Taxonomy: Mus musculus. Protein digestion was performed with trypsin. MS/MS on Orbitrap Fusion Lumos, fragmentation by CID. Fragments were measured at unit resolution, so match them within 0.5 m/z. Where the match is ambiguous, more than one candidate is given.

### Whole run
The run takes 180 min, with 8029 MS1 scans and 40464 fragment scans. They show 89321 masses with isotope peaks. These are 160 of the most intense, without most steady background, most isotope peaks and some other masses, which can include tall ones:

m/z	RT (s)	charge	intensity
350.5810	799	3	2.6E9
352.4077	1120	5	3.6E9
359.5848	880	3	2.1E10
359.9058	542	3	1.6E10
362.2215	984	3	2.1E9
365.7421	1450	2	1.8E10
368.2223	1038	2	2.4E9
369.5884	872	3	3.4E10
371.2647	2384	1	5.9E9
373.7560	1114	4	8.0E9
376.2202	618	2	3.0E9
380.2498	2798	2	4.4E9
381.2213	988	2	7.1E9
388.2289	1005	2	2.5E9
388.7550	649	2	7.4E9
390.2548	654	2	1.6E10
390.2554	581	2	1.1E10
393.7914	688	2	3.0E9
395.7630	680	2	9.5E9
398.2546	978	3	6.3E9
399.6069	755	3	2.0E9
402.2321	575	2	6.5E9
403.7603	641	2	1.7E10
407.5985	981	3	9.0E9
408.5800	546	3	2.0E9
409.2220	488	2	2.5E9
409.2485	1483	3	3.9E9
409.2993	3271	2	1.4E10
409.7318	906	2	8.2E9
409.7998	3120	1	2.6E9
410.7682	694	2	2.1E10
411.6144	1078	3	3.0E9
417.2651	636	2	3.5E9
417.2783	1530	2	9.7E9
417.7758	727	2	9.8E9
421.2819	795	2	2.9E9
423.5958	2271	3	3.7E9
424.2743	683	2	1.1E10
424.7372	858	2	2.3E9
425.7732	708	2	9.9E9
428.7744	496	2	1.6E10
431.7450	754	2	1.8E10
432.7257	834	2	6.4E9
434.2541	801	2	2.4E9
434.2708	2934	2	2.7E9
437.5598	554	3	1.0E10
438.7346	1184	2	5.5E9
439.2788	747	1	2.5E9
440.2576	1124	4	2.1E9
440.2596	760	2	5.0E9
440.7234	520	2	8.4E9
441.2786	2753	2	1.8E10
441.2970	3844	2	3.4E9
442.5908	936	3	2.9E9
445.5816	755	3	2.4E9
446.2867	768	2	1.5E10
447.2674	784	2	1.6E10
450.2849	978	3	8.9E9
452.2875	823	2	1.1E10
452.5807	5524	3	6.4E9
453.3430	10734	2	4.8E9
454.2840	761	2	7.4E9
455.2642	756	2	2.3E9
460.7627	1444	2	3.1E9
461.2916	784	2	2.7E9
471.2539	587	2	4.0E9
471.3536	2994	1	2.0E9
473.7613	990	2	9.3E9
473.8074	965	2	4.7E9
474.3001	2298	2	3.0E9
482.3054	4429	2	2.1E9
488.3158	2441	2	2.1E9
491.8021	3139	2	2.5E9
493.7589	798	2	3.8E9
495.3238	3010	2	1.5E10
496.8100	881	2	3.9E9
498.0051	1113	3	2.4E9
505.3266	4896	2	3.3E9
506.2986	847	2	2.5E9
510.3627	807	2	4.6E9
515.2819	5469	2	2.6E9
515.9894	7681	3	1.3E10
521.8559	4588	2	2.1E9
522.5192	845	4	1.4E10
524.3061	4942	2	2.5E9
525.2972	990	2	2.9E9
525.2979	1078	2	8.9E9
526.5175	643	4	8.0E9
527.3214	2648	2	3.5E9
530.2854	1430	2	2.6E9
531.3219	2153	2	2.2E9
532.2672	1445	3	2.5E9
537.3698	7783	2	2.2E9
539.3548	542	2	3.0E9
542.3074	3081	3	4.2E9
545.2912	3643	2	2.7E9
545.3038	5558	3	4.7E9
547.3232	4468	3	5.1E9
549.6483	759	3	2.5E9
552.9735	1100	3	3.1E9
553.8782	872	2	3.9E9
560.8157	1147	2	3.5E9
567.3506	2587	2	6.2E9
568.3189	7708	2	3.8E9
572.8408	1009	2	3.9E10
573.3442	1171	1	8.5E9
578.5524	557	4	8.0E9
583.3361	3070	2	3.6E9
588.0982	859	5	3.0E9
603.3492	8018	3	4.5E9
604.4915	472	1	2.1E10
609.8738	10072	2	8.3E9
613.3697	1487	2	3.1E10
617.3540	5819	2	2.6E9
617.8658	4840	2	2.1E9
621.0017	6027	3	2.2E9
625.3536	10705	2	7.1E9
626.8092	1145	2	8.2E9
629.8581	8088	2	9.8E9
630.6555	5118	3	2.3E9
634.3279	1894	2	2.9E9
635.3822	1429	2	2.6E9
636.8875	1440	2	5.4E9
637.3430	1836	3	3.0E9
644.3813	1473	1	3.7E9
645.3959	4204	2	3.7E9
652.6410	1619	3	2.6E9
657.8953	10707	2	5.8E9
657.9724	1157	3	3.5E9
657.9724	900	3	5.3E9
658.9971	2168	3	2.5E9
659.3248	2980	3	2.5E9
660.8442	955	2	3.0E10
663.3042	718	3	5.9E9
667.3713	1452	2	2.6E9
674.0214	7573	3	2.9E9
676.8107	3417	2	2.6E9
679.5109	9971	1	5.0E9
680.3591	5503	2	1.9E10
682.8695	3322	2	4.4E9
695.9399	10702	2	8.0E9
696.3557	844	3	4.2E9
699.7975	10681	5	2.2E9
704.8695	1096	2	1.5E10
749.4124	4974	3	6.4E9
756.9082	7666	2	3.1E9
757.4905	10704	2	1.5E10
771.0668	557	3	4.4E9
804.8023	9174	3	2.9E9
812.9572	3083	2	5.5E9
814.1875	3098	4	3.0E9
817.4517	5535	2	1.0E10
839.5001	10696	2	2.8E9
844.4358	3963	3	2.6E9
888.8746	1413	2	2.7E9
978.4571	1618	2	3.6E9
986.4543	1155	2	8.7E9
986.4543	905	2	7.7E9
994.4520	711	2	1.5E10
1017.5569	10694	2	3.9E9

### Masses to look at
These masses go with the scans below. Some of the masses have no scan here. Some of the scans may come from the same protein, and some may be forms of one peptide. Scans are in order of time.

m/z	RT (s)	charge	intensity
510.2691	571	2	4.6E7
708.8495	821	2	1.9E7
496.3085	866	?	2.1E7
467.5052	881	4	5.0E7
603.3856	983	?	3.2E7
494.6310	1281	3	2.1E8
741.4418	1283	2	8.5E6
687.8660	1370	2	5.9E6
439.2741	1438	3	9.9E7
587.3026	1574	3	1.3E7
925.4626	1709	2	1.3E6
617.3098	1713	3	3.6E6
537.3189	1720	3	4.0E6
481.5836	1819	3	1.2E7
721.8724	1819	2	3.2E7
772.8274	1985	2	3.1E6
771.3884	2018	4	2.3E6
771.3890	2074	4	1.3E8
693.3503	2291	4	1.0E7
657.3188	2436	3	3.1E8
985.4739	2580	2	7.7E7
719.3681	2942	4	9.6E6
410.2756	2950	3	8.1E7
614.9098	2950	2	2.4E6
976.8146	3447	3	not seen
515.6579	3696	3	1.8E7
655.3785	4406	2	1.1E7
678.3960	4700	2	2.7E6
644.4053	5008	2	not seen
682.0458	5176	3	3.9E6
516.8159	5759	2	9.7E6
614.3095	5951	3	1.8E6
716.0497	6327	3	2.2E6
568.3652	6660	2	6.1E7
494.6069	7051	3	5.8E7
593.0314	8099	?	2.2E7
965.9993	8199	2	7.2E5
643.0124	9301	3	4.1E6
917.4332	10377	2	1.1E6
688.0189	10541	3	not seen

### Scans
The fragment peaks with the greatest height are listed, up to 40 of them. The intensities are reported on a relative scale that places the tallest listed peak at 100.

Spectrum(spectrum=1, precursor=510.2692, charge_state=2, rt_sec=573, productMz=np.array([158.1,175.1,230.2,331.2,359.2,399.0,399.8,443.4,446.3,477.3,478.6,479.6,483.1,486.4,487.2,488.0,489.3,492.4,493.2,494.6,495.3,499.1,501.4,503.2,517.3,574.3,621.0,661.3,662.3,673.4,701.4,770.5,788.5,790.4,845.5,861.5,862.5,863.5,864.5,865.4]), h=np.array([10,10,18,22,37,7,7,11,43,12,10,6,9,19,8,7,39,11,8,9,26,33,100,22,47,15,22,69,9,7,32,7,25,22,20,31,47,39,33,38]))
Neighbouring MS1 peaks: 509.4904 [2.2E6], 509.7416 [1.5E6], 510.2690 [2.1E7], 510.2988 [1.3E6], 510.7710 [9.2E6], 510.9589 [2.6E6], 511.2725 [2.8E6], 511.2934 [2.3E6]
Best candidate: (+229.16)-ESAPSSGR (99%)
Labelled peaks:
y1-NH3 158.1
y1 175.1
a1 331.2
b1 359.2
b2 446.3
a3 489.3
prec-H2O++ 501.4
y5 503.2
b3 517.3
y6 574.3
y7 661.3
y7 isotope 662.3
a5 673.4
b5 701.4
b6-H2O 770.5
b6 788.5
b7 845.5

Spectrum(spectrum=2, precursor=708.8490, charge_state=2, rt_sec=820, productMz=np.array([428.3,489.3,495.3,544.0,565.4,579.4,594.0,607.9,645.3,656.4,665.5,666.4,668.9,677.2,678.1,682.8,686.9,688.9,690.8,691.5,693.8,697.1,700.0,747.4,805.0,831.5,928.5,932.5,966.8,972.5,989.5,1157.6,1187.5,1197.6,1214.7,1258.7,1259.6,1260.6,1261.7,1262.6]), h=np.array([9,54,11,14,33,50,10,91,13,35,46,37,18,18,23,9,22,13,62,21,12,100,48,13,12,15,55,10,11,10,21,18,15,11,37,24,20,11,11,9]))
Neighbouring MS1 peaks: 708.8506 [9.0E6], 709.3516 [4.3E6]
Best candidate: (+229.16)-SGDRGETGPAGPS (99%)
Labelled peaks:
y5 428.3
b3 489.3
b8++ 495.3
b9++ 544.0
b10++ 579.4
b11++ 607.9
b4 645.3
b12++ 656.4
prec-H2O++ 700.0
b6 831.5
y10 928.5
b7 932.5
b8-NH3 972.5
b8 989.5
b10 1157.6
b11-NH3 1197.6
b11 1214.7

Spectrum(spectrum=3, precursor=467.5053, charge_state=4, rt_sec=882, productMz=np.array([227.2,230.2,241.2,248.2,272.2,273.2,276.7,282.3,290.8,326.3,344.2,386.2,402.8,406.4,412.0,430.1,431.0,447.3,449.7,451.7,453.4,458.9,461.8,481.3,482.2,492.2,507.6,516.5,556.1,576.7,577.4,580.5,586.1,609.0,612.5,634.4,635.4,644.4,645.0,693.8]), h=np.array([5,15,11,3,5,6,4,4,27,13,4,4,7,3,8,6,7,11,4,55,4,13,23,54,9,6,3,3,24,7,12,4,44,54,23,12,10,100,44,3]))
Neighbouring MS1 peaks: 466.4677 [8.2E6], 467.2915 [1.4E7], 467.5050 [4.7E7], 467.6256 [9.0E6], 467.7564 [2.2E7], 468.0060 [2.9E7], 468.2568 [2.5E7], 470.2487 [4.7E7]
Best candidate: (+229.16)-NHVAGQM(+15.99)LHGGGSK(+229.16) (99%)
Labelled peaks:
b2++ 241.2
b3++ 290.8
b4++ 326.3
b1 344.2
b2 481.3
b2 isotope 482.2
y8++ 516.5
y4 577.4
y10++ 609.0
y5 634.4
y11++ 644.4

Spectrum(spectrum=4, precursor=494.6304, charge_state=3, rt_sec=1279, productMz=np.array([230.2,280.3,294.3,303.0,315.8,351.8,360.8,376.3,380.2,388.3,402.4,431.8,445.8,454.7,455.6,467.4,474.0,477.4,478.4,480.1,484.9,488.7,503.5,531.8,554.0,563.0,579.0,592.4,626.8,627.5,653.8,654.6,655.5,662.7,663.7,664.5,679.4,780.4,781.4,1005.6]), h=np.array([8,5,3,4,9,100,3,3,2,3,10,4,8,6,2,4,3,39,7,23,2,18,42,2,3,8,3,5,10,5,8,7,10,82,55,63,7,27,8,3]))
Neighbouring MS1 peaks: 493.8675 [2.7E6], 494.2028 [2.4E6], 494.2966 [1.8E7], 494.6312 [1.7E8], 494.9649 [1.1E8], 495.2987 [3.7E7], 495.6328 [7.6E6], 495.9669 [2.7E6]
Best candidate: (+229.16)-K(+229.16)DTSDTK(+229.16) (99%)
Labelled peaks:
b1++ 294.3
b2++ 351.8
y1 376.3
b3++ 402.4
b4++ 445.8
y2 477.4
y2 isotope 478.4
prec-H2O+++ 488.7
b5++ 503.5
b6++ 554.0
y3 592.4
y4 679.4
y5 780.4
y5 isotope 781.4
b5 1005.6

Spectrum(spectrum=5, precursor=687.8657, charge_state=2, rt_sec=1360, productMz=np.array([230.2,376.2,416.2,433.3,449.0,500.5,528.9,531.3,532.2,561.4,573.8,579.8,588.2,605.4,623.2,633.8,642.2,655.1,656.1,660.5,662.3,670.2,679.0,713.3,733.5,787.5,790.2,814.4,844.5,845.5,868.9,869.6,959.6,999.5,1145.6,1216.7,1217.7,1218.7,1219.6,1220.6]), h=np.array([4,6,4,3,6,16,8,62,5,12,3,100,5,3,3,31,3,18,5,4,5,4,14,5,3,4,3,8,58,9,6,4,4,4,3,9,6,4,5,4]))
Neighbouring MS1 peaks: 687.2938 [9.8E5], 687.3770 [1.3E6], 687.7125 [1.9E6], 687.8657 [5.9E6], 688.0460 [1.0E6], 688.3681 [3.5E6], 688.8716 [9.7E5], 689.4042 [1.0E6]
Best candidate: (+229.16)-GEDGPEGQK(+229.16) (80%) or other (20%)
Labelled peaks:
y1 376.2
b2 416.2
b3 531.3
b3 isotope 532.2
y3 561.4
b4 588.2
prec-H2O++ 679.0
y5 787.5
b6 814.4
y6 844.5
y6 isotope 845.5
y7 959.6
b8 999.5

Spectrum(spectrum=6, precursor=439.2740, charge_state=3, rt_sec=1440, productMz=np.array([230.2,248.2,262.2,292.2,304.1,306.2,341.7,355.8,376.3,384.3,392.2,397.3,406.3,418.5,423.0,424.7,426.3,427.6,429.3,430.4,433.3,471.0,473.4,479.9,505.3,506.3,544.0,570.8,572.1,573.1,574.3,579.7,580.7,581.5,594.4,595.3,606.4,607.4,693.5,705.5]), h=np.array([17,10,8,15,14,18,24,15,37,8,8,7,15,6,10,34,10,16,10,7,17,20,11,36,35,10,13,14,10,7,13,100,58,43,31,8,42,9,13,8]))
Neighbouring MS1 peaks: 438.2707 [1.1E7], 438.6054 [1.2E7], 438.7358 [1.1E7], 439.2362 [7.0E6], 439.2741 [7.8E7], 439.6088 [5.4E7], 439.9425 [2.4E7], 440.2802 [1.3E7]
Best candidate: (+229.16)-RGPAVTEK(+229.16) (98%)
Labelled peaks:
b4++ 306.2
b5++ 355.8
y1 376.3
b6-H2O++ 397.3
b6++ 406.3
b2-NH3 426.3
b7++ 471.0
y2 505.3
y2 isotope 506.3
y3 606.4
y3 isotope 607.4
y4 705.5

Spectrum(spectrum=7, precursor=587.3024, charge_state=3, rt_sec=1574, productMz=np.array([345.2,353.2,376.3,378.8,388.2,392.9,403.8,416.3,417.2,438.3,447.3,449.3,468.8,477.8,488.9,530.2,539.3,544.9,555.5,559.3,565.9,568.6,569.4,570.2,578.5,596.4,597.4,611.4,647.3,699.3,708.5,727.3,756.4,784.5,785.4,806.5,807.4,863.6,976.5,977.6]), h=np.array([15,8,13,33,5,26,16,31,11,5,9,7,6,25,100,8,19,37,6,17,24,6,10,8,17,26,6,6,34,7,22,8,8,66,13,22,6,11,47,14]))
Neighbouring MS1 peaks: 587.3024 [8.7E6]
Best candidate: (+229.16)-DGTSGHP(+15.99)GPIGPP(+15.99)GPR (65%) or other (35%)
Labelled peaks:
b1 345.2
b6++ 392.9
y8++ 403.8
b7++ 449.3
b8-H2O++ 468.8
b8++ 477.8
y10++ 488.9
y5 539.3
y6 596.4
y6 isotope 597.4
b11++ 611.4
b5 647.3
y15++ 708.5
a6 756.4
b6 784.5
b6 isotope 785.4
y8 806.5
y8 isotope 807.4
y9 863.6
y10 976.5
y10 isotope 977.6

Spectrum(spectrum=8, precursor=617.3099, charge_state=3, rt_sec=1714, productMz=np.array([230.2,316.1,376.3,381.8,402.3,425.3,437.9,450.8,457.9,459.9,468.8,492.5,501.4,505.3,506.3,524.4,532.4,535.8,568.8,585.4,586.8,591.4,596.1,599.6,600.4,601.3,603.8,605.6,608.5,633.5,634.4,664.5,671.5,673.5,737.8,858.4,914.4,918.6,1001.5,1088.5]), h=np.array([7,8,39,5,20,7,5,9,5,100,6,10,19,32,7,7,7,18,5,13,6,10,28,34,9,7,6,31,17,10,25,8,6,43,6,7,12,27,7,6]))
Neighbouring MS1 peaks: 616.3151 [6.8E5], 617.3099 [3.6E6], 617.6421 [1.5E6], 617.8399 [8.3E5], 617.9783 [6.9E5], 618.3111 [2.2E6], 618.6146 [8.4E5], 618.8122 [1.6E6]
Best candidate: (+229.16)-ATPGDDQSSQEEK(+229.16) (99%)
Labelled peaks:
y1 376.3
y4++ 381.8
b2 402.3
y5++ 425.3
b7++ 457.9
y6-H2O++ 459.9
y6++ 468.8
b8-H2O++ 492.5
b8++ 501.4
y2 505.3
y2 isotope 506.3
b9-H2O++ 535.8
y3 634.4
b11-H2O++ 664.5
b5 671.5
b11++ 673.5
b12++ 737.8
b7 914.4
b8 1001.5
b9 1088.5

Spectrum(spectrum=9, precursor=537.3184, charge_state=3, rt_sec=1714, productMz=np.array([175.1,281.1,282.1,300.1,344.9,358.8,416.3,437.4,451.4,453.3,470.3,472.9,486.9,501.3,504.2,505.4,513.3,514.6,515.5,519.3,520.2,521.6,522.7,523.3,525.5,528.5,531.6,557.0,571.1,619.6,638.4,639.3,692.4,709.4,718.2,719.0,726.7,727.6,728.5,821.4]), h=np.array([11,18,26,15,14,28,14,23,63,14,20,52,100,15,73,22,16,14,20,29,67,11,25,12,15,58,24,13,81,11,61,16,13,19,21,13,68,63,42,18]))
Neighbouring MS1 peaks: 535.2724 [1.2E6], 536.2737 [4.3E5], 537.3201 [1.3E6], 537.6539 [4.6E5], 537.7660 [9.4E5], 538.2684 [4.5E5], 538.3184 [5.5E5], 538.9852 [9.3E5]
Best candidate: (+229.16)-K(+229.16)EGQAPAPPTR (99%)
Labelled peaks:
y1 175.1
b2++ 358.8
b4++ 451.4
y4-NH3 453.3
y4 470.3
b5++ 486.9
prec-H2O+++ 531.6
b7++ 571.1
b8++ 619.6
y6 638.4
y6 isotope 639.3
y7 709.4

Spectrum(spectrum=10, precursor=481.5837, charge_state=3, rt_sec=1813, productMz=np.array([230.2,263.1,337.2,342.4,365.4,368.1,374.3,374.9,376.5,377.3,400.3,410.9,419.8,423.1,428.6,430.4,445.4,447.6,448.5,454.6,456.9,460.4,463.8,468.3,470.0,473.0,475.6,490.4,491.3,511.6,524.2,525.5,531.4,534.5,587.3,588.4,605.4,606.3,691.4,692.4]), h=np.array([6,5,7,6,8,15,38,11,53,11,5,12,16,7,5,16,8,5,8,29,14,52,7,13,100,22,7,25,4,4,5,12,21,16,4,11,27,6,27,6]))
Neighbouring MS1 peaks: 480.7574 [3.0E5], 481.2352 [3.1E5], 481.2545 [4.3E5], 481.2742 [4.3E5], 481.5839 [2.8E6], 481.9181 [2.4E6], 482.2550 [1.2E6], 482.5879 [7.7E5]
Best candidate: (+229.16)-TVTC(+57.02)M(+15.99)DNK(+229.16) (99%)
Labelled peaks:
b4-H2O++ 337.2
y1 or y4++ 376.5
b5-H2O++ 410.9
b5++ 419.8
b2 430.4
y5++ 456.9
b6-H2O++ 468.3
y2 490.4
y2 isotope 491.3
b7-H2O++ 525.5
b3 531.4
b7++ 534.5
y3-H2O 587.3
y3-NH3 588.4
y3 605.4
y3 isotope 606.3
b4 691.4
b4 isotope 692.4

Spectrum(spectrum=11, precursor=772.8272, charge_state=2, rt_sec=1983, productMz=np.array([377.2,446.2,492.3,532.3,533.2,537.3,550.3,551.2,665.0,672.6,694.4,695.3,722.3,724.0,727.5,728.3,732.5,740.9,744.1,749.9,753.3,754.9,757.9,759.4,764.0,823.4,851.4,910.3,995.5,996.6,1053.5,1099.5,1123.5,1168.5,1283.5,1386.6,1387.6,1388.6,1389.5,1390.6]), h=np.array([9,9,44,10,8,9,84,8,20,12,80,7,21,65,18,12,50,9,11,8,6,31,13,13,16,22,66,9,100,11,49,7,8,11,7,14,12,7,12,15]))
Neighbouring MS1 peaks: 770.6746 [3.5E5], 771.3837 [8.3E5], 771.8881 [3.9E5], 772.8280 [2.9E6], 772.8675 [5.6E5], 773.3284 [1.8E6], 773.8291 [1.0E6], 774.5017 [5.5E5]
Best candidate: (+229.16)-FDSDEGDQC(+57.02)SR (99%)
Labelled peaks:
b1 377.2
b2 492.3
y4-H2O 532.3
y4 550.3
y4 isotope 551.2
b4 694.4
b4 isotope 695.3
y6 722.3
prec-H2O++ 764.0
b5 823.4
y7 851.4
b7 995.5
b7 isotope 996.6
y9 1053.5
b8 1123.5
y10 1168.5
b9 1283.5

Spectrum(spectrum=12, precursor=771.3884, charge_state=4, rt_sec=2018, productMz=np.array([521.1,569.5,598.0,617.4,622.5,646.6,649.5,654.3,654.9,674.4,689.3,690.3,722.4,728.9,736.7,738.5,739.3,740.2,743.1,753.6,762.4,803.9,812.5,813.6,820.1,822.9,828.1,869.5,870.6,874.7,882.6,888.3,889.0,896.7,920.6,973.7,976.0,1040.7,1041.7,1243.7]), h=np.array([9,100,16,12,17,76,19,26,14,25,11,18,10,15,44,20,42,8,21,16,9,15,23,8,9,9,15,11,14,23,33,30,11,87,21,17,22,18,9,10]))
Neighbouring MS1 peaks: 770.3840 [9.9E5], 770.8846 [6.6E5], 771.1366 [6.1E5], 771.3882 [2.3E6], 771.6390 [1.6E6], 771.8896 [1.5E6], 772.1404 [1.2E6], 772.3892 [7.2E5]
Best candidate: (+229.16)-GDRGENGSP(+15.99)GAP(+15.99)GAPGHP(+15.99)GPP(+15.99)GPVGPSGK(+229.16) (25%) or (+229.16)-GDRGENGSP(+15.99)GAPGAP(+15.99)GHP(+15.99)GPP(+15.99)GPVGPSGK(+229.16) (5%) or (+229.16)-GDRGENGSP(+15.99)GAP(+15.99)GAP(+15.99)GHPGPP(+15.99)GPVGPSGK(+229.16) (5%) or other (65%)
Too few site-determining ions to place the modification firmly.
Labelled peaks for the first candidate:
y9++ 521.1
y10++ 569.5
y11++ 598.0
y4 617.4
b11++ 622.5
b19+++ 649.5
y12++ 654.3
y5 674.4
b22+++ 738.5
b24+++ 803.9
b16++ 820.1
b25+++ 822.9
y7 870.6
b17++ 888.3
y18++ 920.6
b19++ 973.7
y9 1040.7
y9 isotope 1041.7
b11 1243.7

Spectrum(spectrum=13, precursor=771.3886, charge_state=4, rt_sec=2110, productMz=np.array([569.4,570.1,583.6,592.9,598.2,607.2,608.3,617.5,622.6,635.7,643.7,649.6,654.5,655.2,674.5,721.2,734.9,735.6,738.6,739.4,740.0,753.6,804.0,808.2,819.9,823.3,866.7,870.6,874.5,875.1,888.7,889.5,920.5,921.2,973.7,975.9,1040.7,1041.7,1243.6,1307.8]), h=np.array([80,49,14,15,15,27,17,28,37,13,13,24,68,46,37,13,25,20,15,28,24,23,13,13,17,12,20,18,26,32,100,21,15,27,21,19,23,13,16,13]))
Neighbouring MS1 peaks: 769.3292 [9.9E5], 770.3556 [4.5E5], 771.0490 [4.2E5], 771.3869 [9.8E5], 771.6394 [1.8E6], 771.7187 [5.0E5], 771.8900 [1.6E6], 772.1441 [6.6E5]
Best candidate: (+229.16)-GDRGENGSP(+15.99)GAPGAP(+15.99)GHP(+15.99)GPP(+15.99)GPVGPSGK(+229.16) (30%) or other (70%)
Labelled peaks:
y10++ 569.4
b17+++ 592.9
y4 617.5
b11++ 622.6
b19+++ 649.6
y12++ 654.5
y5 674.5
b14++ 734.9
b22+++ 738.6
b24+++ 804.0
y15++ 808.2
b16++ 819.9
y7 870.6
b17++ 888.7
y18++ 920.5
b19++ 973.7
y9 1040.7
y9 isotope 1041.7
b11 1243.6
y12 1307.8

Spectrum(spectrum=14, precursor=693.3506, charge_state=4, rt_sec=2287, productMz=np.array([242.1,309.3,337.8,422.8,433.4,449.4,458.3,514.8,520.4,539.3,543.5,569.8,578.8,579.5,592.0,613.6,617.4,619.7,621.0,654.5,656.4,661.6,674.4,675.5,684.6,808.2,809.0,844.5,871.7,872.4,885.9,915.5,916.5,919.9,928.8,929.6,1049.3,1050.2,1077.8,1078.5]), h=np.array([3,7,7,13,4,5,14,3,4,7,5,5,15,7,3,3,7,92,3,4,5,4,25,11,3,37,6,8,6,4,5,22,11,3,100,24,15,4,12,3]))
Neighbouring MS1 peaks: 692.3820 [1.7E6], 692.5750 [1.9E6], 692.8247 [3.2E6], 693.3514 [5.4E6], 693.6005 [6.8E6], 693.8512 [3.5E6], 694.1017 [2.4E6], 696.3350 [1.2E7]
Best candidate: (+229.16)-GENGSP(+15.99)GAP(+15.99)GAP(+15.99)GHP(+15.99)GPP(+15.99)GPVGPSGK(+229.16) (25%) or other (75%)
Labelled peaks:
y4++ 309.3
b7++ 422.8
y2 433.4
b8++ 458.3
y3 520.4
b11++ 578.8
y4 617.4
y18+++ 619.7
y12++ 654.5
b5 or y5 674.4
y15++ 808.2
b7 844.5
b8 915.5
b8 isotope 916.5
y18++ 928.8
y21++ or b21++ 1049.3
b22++ 1077.8

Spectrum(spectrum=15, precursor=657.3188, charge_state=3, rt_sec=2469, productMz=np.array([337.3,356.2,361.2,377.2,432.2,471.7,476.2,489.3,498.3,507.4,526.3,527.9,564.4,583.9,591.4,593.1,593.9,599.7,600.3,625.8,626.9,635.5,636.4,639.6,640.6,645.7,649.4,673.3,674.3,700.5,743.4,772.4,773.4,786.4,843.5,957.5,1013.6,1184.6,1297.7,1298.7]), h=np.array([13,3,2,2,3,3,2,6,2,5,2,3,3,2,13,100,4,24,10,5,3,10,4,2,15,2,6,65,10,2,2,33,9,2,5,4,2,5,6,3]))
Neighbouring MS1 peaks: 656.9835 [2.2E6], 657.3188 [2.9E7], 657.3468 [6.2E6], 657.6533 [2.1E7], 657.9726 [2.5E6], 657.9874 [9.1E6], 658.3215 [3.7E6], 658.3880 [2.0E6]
Best candidate: (+229.16)-DGSPGEP(+15.99)GANGLP(+15.99)GAAGER (40%) or other (60%)
Labelled peaks:
y7++ 337.3
y3 361.2
y4 432.2
b3 489.3
b9-H2O++ 498.3
b9++ 507.4
b10++ 564.4
b11-H2O++ 583.9
b11++ 593.1
y13++ 599.7
b12-H2O++ 640.6
b12++ 649.4
y7 673.3
y7 isotope 674.3
b6 772.4
b6 isotope 773.4
y8 786.4
y9 843.5
y10 957.5
b9 1013.6
b11 1184.6
b12 1297.7
b12 isotope 1298.7

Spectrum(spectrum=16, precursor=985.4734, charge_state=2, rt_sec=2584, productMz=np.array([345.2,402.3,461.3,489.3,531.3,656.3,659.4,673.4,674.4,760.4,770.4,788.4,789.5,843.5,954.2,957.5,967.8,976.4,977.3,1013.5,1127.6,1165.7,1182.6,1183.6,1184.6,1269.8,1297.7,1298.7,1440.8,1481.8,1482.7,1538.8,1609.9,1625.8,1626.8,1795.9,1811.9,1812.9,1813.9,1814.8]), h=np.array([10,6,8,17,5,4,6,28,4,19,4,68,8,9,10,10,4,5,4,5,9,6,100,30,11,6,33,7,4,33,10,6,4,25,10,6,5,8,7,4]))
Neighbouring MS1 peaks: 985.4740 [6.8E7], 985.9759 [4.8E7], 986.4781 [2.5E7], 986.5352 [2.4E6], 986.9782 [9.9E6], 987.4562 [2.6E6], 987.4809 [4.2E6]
Best candidate: (+229.16)-DGSP(+15.99)GEPGANGLP(+15.99)GAAGER (75%) or other (25%)
Labelled peaks:
b1 345.2
b2 402.3
a3 461.3
b3 489.3
b5 659.4
y7 673.4
y7 isotope 674.4
a6 760.4
b6-H2O 770.4
b6 788.4
b6 isotope 789.5
y9 843.5
y10 957.5
prec-H2O++ 976.4
b9 1013.5
b10 1127.6
y13-NH3 1165.7
y13 1182.6
y13 isotope 1183.6
b11 1184.6
a12 1269.8
b12 1297.7
b12 isotope 1298.7
y16 1481.8
y16 isotope 1482.7
b15 1538.8
b16 1609.9
y18 1625.8
y18 isotope 1626.8
b18 1795.9

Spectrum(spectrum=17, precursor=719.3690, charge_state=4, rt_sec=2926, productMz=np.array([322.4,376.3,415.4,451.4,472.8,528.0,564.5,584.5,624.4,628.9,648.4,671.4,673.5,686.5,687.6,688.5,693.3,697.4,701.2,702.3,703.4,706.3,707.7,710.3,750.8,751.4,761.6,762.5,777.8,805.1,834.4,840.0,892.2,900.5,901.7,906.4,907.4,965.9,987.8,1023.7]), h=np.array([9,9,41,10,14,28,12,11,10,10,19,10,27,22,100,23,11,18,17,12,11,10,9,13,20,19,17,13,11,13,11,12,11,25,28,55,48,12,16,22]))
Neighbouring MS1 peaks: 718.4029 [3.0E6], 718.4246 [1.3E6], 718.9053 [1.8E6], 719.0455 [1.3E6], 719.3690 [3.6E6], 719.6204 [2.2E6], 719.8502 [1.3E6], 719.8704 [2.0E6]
Best candidate: (+229.16)-NAEK(+229.16)PEEEDATEEDRPAEK(+229.16) (99%)
Labelled peaks:
y1 376.3
b2 415.4
b4++ 451.4
b6++ 564.5
b7++ 628.9
y4 673.5
y10++ 687.6
b4 or b12++ 901.7
y15++ 987.8
b14++ 1023.7

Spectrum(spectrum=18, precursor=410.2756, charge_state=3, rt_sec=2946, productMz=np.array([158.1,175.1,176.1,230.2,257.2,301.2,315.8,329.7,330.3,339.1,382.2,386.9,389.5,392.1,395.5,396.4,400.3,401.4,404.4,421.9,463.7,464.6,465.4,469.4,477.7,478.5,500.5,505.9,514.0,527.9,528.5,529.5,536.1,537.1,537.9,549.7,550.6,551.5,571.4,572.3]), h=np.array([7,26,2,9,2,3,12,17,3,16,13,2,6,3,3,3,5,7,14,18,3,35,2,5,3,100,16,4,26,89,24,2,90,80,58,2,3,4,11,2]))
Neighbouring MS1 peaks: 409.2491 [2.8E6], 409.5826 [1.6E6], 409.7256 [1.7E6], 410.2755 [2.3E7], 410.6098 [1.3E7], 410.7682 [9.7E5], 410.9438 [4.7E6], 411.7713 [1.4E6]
Best candidate: (+229.16)-AK(+229.16)PSLVR (95%)
Labelled peaks:
y1-NH3 158.1
y1 175.1
y2-NH3 257.2
b1 301.2
b2++ 329.7
prec-H2O+++ 404.4
b4++ 421.9
y6++ 464.6
b5++ 478.5
b6++ 527.9
y5 571.4
y5 isotope 572.3

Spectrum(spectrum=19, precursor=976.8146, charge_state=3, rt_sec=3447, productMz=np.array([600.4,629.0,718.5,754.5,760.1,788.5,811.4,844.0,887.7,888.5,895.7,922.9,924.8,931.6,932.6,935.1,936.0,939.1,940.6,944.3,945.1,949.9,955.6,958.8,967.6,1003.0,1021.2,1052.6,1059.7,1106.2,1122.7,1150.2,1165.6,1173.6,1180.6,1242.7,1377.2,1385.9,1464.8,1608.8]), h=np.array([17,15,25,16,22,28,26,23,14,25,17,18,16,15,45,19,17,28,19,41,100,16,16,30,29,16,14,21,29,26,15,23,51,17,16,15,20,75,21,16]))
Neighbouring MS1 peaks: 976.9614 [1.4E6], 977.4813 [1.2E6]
Best candidate: (+229.16)-GFP(+15.99)GNP(+15.99)GPP(+15.99)GSP(+15.99)GAAGHQGAIGSP(+15.99)GPAGPR (30%) or other (70%)
Labelled peaks:
b5 718.5
y8 754.5
y9 811.4
y19++ 844.0
y20++ 887.7
b7 888.5
y10 924.8
b18++ 939.1
b19++ or b8-H2O 967.6
b20++ 1003.0
y23++ 1021.2
y12 1052.6
b21++ 1059.7
y25++ 1106.2
b23-H2O++ 1122.7
y13 1180.6
b11 1242.7

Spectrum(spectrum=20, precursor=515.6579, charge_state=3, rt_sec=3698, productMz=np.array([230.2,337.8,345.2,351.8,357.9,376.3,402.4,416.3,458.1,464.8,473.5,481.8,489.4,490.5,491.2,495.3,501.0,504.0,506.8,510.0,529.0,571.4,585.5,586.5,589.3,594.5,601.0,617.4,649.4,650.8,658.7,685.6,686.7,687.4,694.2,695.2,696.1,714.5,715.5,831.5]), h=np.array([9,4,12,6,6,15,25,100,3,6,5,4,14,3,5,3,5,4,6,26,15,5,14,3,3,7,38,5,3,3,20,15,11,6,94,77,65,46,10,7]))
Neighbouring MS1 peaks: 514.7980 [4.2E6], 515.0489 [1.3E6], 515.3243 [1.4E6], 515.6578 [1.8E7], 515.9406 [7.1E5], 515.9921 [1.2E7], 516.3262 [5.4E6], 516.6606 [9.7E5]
Best candidate: (+229.16)-DK(+229.16)EPQLK(+229.16) (99%)
Labelled peaks:
b1 345.2
b2++ 351.8
y4++ 357.9
y1 376.3
b3++ 416.3
b4++ 464.8
y2 489.4
y2 isotope 490.5
prec-H2O+++ 510.0
b5++ 529.0
b6++ 585.5
y6++ 601.0
y3 617.4
y4 714.5
y4 isotope 715.5
b3 831.5

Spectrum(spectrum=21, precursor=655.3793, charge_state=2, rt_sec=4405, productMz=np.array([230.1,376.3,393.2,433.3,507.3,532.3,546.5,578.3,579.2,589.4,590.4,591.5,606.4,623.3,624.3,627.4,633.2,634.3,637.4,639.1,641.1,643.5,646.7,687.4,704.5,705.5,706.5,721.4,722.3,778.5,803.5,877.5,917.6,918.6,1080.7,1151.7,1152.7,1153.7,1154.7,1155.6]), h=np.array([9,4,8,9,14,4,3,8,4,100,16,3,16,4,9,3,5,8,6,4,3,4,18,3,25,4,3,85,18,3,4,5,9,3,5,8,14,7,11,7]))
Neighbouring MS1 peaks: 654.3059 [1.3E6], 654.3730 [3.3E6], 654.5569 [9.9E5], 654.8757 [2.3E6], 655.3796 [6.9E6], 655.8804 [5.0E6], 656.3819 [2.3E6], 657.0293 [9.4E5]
Best candidate: (+229.16)-YNVN(+0.98)GVGK(+229.16) (99%)
Labelled peaks:
y1 376.3
b1 393.2
y2 433.3
b2 507.3
y3 532.3
a3 578.3
y4 589.4
y4 isotope 590.4
b3 606.4
prec-H2O++ 646.7
y5-NH3 687.4
y5 704.5
y5 isotope 705.5
b4 721.4
b4 isotope 722.3
b5 778.5
y6 803.5
b6 877.5
y7 917.6
y7 isotope 918.6

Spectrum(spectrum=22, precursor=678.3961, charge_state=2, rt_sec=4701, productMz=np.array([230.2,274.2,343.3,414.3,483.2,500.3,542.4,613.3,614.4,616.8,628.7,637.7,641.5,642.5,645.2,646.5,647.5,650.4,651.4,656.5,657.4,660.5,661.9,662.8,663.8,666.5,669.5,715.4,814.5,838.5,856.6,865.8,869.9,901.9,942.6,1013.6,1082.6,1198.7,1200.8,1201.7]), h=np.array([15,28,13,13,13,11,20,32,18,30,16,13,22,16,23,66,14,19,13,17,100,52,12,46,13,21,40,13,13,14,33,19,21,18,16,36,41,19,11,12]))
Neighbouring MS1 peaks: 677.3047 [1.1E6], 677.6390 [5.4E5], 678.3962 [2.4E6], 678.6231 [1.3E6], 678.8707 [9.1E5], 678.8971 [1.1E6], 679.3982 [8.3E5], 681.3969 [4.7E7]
Best candidate: (+229.16)-LAQVSQPEVR (99%)
Labelled peaks:
y2 274.2
b1 343.3
b2 414.3
y4-NH3 483.2
y4 500.3
b3 542.4
b4 641.5
prec-H2O++ 669.5
y6 715.4
y7 814.5
b6-H2O 838.5
b6 856.6
y8 942.6
y9 1013.6
b8 1082.6

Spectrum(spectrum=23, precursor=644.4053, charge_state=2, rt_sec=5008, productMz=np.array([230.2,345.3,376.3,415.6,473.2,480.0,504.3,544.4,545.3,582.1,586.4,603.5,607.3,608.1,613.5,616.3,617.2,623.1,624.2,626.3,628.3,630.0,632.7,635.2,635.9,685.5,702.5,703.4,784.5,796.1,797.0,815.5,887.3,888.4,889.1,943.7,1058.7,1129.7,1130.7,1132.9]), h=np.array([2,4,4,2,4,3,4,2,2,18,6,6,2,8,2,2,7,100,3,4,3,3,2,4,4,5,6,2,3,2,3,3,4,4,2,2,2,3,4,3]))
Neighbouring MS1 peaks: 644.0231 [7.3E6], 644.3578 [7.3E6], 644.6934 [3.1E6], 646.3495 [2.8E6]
Best candidate: (+229.16)-DQIVVQK(+229.16) (99%)
Labelled peaks:
b1 345.3
y1 376.3
b2 473.2
y2 504.3
y3 603.5
y4 702.5
y4 isotope 703.4
b5 784.5
y5 815.5
y6 943.7

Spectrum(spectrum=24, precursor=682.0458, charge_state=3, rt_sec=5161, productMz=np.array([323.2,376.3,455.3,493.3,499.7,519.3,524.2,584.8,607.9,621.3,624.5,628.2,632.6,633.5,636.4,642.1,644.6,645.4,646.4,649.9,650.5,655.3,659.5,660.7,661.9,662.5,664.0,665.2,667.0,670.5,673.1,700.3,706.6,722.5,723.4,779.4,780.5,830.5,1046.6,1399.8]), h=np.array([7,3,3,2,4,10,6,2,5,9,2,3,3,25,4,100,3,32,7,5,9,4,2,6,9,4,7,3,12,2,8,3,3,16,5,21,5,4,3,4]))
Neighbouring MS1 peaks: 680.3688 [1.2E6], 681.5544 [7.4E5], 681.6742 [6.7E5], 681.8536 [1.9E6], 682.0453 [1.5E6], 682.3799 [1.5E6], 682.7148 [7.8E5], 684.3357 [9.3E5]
Best candidate: (+229.16)-GPAGPIGPP(+15.99)GPAGQPGDK(+229.16) (40%) or other (60%)
Labelled peaks:
y4++ 323.2
y1 376.3
b3 455.3
y8++ 499.7
y9-H2O++ 519.3
y10++ 584.8
b12++ 607.9
y11-H2O++ 624.5
y11++ 633.5
b13++ 636.4
y4 645.4
y4 isotope 646.4
y12++ 661.9
b6 722.5
b6 isotope 723.4
b7 779.4
b7 isotope 780.5
y6 830.5
b10 1046.6
b14 1399.8

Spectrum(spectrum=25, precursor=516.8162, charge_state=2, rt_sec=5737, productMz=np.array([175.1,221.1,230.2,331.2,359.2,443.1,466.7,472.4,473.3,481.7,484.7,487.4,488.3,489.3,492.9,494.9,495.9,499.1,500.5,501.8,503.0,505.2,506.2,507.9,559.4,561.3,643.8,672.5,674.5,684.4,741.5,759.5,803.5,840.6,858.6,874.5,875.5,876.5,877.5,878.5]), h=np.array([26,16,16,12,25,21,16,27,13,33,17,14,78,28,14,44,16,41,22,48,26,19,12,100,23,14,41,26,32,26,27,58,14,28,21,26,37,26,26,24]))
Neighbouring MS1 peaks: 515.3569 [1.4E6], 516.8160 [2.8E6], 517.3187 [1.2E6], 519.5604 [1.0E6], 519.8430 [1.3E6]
Best candidate: (+229.16)-ELSLSVR (95%)
Labelled peaks:
y1 175.1
a1 331.2
b1 359.2
b2 472.4
prec-H2O++ 507.9
b3 559.4
y5 561.3
b4 672.5
y6 674.5
b5-H2O 741.5
b5 759.5
b6-H2O 840.6
b6 858.6

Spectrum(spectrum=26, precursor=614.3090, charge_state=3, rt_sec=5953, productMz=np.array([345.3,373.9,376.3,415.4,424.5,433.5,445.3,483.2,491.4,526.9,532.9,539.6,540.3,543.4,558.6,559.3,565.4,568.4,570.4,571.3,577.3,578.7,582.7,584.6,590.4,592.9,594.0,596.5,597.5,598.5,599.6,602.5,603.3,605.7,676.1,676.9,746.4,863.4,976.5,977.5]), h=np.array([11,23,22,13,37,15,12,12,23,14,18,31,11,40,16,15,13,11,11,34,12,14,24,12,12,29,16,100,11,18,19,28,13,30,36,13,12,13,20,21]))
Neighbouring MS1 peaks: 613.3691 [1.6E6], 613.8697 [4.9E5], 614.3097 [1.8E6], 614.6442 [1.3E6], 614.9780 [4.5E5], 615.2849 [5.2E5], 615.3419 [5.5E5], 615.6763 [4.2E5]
Best candidate: (+42.01)-ALPHSEDAITGDTDK(+229.16) (90%)
Labelled peaks:
y1 376.3
y6++ 433.5
y2 491.4
b10++ 539.6
y9++ 582.7
b13++ 676.1
y5-H2O 746.4
b8 863.4
b9 976.5

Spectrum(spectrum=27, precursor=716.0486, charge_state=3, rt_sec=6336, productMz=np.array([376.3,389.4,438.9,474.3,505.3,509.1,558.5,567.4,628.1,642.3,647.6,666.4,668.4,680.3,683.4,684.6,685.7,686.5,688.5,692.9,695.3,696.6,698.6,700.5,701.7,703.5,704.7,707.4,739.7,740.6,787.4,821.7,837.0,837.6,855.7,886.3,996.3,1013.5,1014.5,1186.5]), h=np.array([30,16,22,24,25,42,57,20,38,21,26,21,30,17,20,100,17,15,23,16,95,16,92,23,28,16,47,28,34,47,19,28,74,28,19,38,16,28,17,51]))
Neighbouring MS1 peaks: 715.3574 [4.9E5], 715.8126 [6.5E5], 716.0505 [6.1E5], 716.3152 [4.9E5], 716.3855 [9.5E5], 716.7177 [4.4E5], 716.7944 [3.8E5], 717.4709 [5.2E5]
Best candidate: (+229.16)-EAHPLVASVC(+57.02)NAYEK(+229.16) (99%)
Labelled peaks:
y1 376.3
b5++ 389.4
b6++ 438.9
b7++ 474.3
y2 505.3
b9-H2O++ 558.5
b3 or b9++ 567.4
b10++ 647.6
y3 668.4
b11++ 704.7
b12++ 739.7
b13++ 821.7
b14++ 886.3
y6 1013.5
y6 isotope 1014.5

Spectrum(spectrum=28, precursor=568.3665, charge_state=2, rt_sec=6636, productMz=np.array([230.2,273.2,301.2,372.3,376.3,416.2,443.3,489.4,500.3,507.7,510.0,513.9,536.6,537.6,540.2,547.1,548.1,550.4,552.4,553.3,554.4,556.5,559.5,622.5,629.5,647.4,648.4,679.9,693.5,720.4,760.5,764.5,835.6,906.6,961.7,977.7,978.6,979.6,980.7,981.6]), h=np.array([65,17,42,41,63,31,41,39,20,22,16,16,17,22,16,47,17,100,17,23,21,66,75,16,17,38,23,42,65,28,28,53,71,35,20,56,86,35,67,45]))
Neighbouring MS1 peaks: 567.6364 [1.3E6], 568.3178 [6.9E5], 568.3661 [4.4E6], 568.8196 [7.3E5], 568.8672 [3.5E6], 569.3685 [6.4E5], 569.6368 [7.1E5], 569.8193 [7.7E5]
Best candidate: (+229.16)-AAAGFLK(+229.16) (99%)
Labelled peaks:
a1 273.2
b1 301.2
b2 372.3
y1 376.3
b3 443.3
y2 489.4
b4 500.3
prec-H2O++ 559.5
b5-H2O 629.5
b5 647.4
y4 693.5
b6 760.5
y5 764.5
y6 835.6

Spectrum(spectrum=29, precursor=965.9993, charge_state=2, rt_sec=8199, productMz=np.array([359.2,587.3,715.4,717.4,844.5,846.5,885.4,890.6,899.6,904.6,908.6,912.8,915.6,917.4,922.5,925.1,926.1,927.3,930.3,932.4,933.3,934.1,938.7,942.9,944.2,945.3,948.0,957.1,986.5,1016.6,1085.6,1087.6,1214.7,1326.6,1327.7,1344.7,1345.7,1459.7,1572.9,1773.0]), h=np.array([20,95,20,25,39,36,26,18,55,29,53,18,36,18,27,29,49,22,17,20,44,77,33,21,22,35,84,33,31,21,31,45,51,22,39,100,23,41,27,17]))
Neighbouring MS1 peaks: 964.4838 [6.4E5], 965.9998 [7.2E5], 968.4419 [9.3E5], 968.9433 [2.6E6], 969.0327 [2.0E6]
Best candidate: (+229.16)-EIDQEAAVEVSQLRD (99%)
Labelled peaks:
b1 359.2
b3 587.3
b4 715.4
y6 717.4
b5 844.5
y7 846.5
b14-H2O++ 890.6
b14++ 899.6
b6 915.6
prec-H2O++ 957.1
b7 986.5
y9 1016.6
b8 1085.6
y10 1087.6
b9 1214.7
y12-NH3 1327.7
y12 1344.7
y12 isotope 1345.7
y13 1459.7
y14 1572.9

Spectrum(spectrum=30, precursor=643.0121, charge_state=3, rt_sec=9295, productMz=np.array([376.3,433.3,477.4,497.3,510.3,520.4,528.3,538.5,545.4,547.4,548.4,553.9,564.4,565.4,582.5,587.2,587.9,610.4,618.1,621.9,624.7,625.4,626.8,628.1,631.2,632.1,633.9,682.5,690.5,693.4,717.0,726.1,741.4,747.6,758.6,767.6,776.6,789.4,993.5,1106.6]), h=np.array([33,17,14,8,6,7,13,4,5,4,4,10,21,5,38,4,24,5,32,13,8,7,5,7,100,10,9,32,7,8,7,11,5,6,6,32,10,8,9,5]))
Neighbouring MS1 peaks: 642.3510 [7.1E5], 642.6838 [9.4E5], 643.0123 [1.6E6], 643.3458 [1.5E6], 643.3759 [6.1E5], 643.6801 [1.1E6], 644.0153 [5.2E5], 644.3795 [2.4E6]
Best candidate: (+229.16)-EW(+31.99)LVGM(+15.99)LGAESTK(+229.16) (75%) or other (25%)
Labelled peaks:
y1 376.3
y2 477.4
b6++ 497.3
y3-NH3 547.4
b7++ 553.9
y3 564.4
y3 isotope 565.4
b8++ 582.5
y10-H2O++ 610.4
b9++ 618.1
b10++ 682.5
b3 690.5
y4 693.4
b11-H2O++ 717.0
b11++ 726.1
b12-H2O++ 767.6
b12++ 776.6
b4 789.4
b6 993.5
b7 1106.6

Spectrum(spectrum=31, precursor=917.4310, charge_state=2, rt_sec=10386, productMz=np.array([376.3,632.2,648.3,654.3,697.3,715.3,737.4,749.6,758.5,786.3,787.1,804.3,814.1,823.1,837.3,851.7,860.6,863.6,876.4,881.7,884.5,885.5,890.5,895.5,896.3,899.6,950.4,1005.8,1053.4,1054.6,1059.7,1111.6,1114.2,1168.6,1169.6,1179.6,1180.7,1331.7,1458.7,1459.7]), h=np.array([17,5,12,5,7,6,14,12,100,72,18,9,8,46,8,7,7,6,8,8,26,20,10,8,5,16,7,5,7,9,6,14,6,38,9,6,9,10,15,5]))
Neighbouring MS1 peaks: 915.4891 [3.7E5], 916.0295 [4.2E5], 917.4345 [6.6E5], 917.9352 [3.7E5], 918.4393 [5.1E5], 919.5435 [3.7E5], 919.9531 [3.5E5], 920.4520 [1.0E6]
Best candidate: (+42.01)-M(+15.99)EPSYGGGLFDM(+15.99)VK(+229.16) (99%)
Labelled peaks:
y1 376.3
b5-H2O 648.3
y4 737.4
y12-H2O++ 749.6
y12++ 758.5
y13-H2O++ 814.1
y13++ 823.1
b8 837.3
y5 884.5
b9 950.4
y7 1054.6
y8 1111.6
y9 1168.6
y9 isotope 1169.6
y10 1331.7
b13 1458.7
b13 isotope 1459.7

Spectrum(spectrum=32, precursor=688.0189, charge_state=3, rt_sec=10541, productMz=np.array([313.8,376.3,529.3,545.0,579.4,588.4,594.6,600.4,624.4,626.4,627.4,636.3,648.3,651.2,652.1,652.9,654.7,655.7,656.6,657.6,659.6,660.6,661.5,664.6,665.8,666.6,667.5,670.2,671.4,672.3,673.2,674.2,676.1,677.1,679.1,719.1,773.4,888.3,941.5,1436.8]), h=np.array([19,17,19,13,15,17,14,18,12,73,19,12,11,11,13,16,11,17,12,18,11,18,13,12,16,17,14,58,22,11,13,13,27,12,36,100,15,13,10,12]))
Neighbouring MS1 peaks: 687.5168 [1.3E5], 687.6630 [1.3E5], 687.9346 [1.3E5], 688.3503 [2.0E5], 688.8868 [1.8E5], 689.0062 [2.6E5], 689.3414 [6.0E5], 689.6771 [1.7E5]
Best candidate: (+229.16)-LGVTPEDFSNFPPEQR (90%)
Labelled peaks:
y5++ 313.8
y4 529.3
b8++ 545.0
b9-H2O++ 579.4
b9++ 588.4
b4 600.4
y5 626.4
y5 isotope 627.4
b10-H2O++ 636.3
b11++ 719.1
y6 773.4
b7 941.5
b11 1436.8

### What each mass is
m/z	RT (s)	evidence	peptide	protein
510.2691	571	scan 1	(+229.16)-ESAPSSGR	Plin1
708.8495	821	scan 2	(+229.16)-SGDRGETGPAGPS	Col3a1
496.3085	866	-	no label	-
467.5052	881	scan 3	(+229.16)-NHVAGQM(+15.99)LHGGGSK(+229.16)	Crat
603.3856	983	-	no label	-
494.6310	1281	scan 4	(+229.16)-K(+229.16)DTSDTK(+229.16)	Trdn
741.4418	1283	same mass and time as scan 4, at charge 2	(+229.16)-K(+229.16)DTSDTK(+229.16)	Trdn
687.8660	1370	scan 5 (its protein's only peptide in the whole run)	(+229.16)-GEDGPEGQK(+229.16) (uncertain)	Col5a3, if the peptide is right (rests on one peptide)
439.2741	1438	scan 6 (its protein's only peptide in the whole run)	(+229.16)-RGPAVTEK(+229.16)	Ubr1 (rests on one peptide)
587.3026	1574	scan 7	(+229.16)-DGTSGHP(+15.99)GPIGPP(+15.99)GPR (uncertain)	Col3a1, if the peptide is right
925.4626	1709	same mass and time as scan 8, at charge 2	(+229.16)-ATPGDDQSSQEEK(+229.16)	RIKEN cDNA 2900026A02 gene (A0A1B0GR85)
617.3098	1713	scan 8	(+229.16)-ATPGDDQSSQEEK(+229.16)	RIKEN cDNA 2900026A02 gene (A0A1B0GR85)
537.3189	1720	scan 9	(+229.16)-K(+229.16)EGQAPAPPTR	Scin
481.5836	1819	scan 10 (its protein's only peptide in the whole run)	(+229.16)-TVTC(+57.02)M(+15.99)DNK(+229.16)	Srpx (rests on one peptide)
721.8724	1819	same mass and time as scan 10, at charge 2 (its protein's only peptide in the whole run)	(+229.16)-TVTC(+57.02)M(+15.99)DNK(+229.16)	Srpx (rests on one peptide)
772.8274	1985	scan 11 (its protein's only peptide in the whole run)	(+229.16)-FDSDEGDQC(+57.02)SR	Pde5a (rests on one peptide)
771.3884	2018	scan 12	(+229.16)-GDRGENGSP(+15.99)GAP(+15.99)GAPGHP(+15.99)GPP(+15.99)GPVGPSGK(+229.16) (only a guess)	Col3a1, if the peptide is right
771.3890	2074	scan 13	(+229.16)-GDRGENGSP(+15.99)GAPGAP(+15.99)GHP(+15.99)GPP(+15.99)GPVGPSGK(+229.16) (only a guess)	Col3a1, if the peptide is right
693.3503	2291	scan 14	(+229.16)-GENGSP(+15.99)GAP(+15.99)GAP(+15.99)GHP(+15.99)GPP(+15.99)GPVGPSGK(+229.16) (only a guess)	Col3a1, if the peptide is right
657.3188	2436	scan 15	(+229.16)-DGSPGEP(+15.99)GANGLP(+15.99)GAAGER (only a guess)	Col3a1, if the peptide is right
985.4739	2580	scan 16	(+229.16)-DGSP(+15.99)GEPGANGLP(+15.99)GAAGER (uncertain)	Col3a1, if the peptide is right
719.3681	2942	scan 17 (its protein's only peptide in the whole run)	(+229.16)-NAEK(+229.16)PEEEDATEEDRPAEK(+229.16)	Vsx2 (rests on one peptide)
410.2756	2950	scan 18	(+229.16)-AK(+229.16)PSLVR	Plin1
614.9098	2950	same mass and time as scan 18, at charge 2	(+229.16)-AK(+229.16)PSLVR	Plin1
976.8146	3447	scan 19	(+229.16)-GFP(+15.99)GNP(+15.99)GPP(+15.99)GSP(+15.99)GAAGHQGAIGSP(+15.99)GPAGPR (only a guess)	Col3a1, if the peptide is right
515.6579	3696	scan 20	(+229.16)-DK(+229.16)EPQLK(+229.16)	Trdn
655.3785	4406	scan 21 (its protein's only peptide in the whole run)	(+229.16)-YNVN(+0.98)GVGK(+229.16)	Serpine2 (rests on one peptide)
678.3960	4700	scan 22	(+229.16)-LAQVSQPEVR	RIKEN cDNA 2900026A02 gene (A0A1B0GR85)
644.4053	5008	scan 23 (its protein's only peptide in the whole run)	(+229.16)-DQIVVQK(+229.16)	Stac3 (rests on one peptide)
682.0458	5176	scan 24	(+229.16)-GPAGPIGPP(+15.99)GPAGQPGDK(+229.16) (only a guess)	Col3a1, if the peptide is right
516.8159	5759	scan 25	(+229.16)-ELSLSVR	Sqor
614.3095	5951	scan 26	(+42.01)-ALPHSEDAITGDTDK(+229.16)	a variant or close relative of Ank3
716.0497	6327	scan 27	(+229.16)-EAHPLVASVC(+57.02)NAYEK(+229.16)	Plin1
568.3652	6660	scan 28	(+229.16)-AAAGFLK(+229.16)	Bsg
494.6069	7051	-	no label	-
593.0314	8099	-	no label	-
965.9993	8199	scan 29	(+229.16)-EIDQEAAVEVSQLRD	Uqcrfs1
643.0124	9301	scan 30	(+229.16)-EW(+31.99)LVGM(+15.99)LGAESTK(+229.16) (uncertain)	Top2b, if the peptide is right
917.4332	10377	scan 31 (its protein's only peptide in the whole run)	(+42.01)-M(+15.99)EPSYGGGLFDM(+15.99)VK(+229.16)	Dnajc6 (rests on one peptide)
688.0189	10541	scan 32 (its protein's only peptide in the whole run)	(+229.16)-LGVTPEDFSNFPPEQR	Fnbp1 (rests on one peptide)

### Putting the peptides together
- Scans 1, 18 and 27: 3 peptides of Perilipin-1 (Plin1, Q8CGN5). These scans cover residues 46-60, 197-204 and 213-219 of its 517 residues.
- Scans 4 and 20: 2 peptides of Triadin (Trdn, E9Q9K5). These scans cover residues 319-325 and 482-488 of its 693 residues.
- Scans 8 and 22: 2 peptides of RIKEN cDNA 2900026A02 gene (2900026A02Rik, A0A1B0GR85). These scans cover residues 376-388 and 896-905 of its 1767 residues.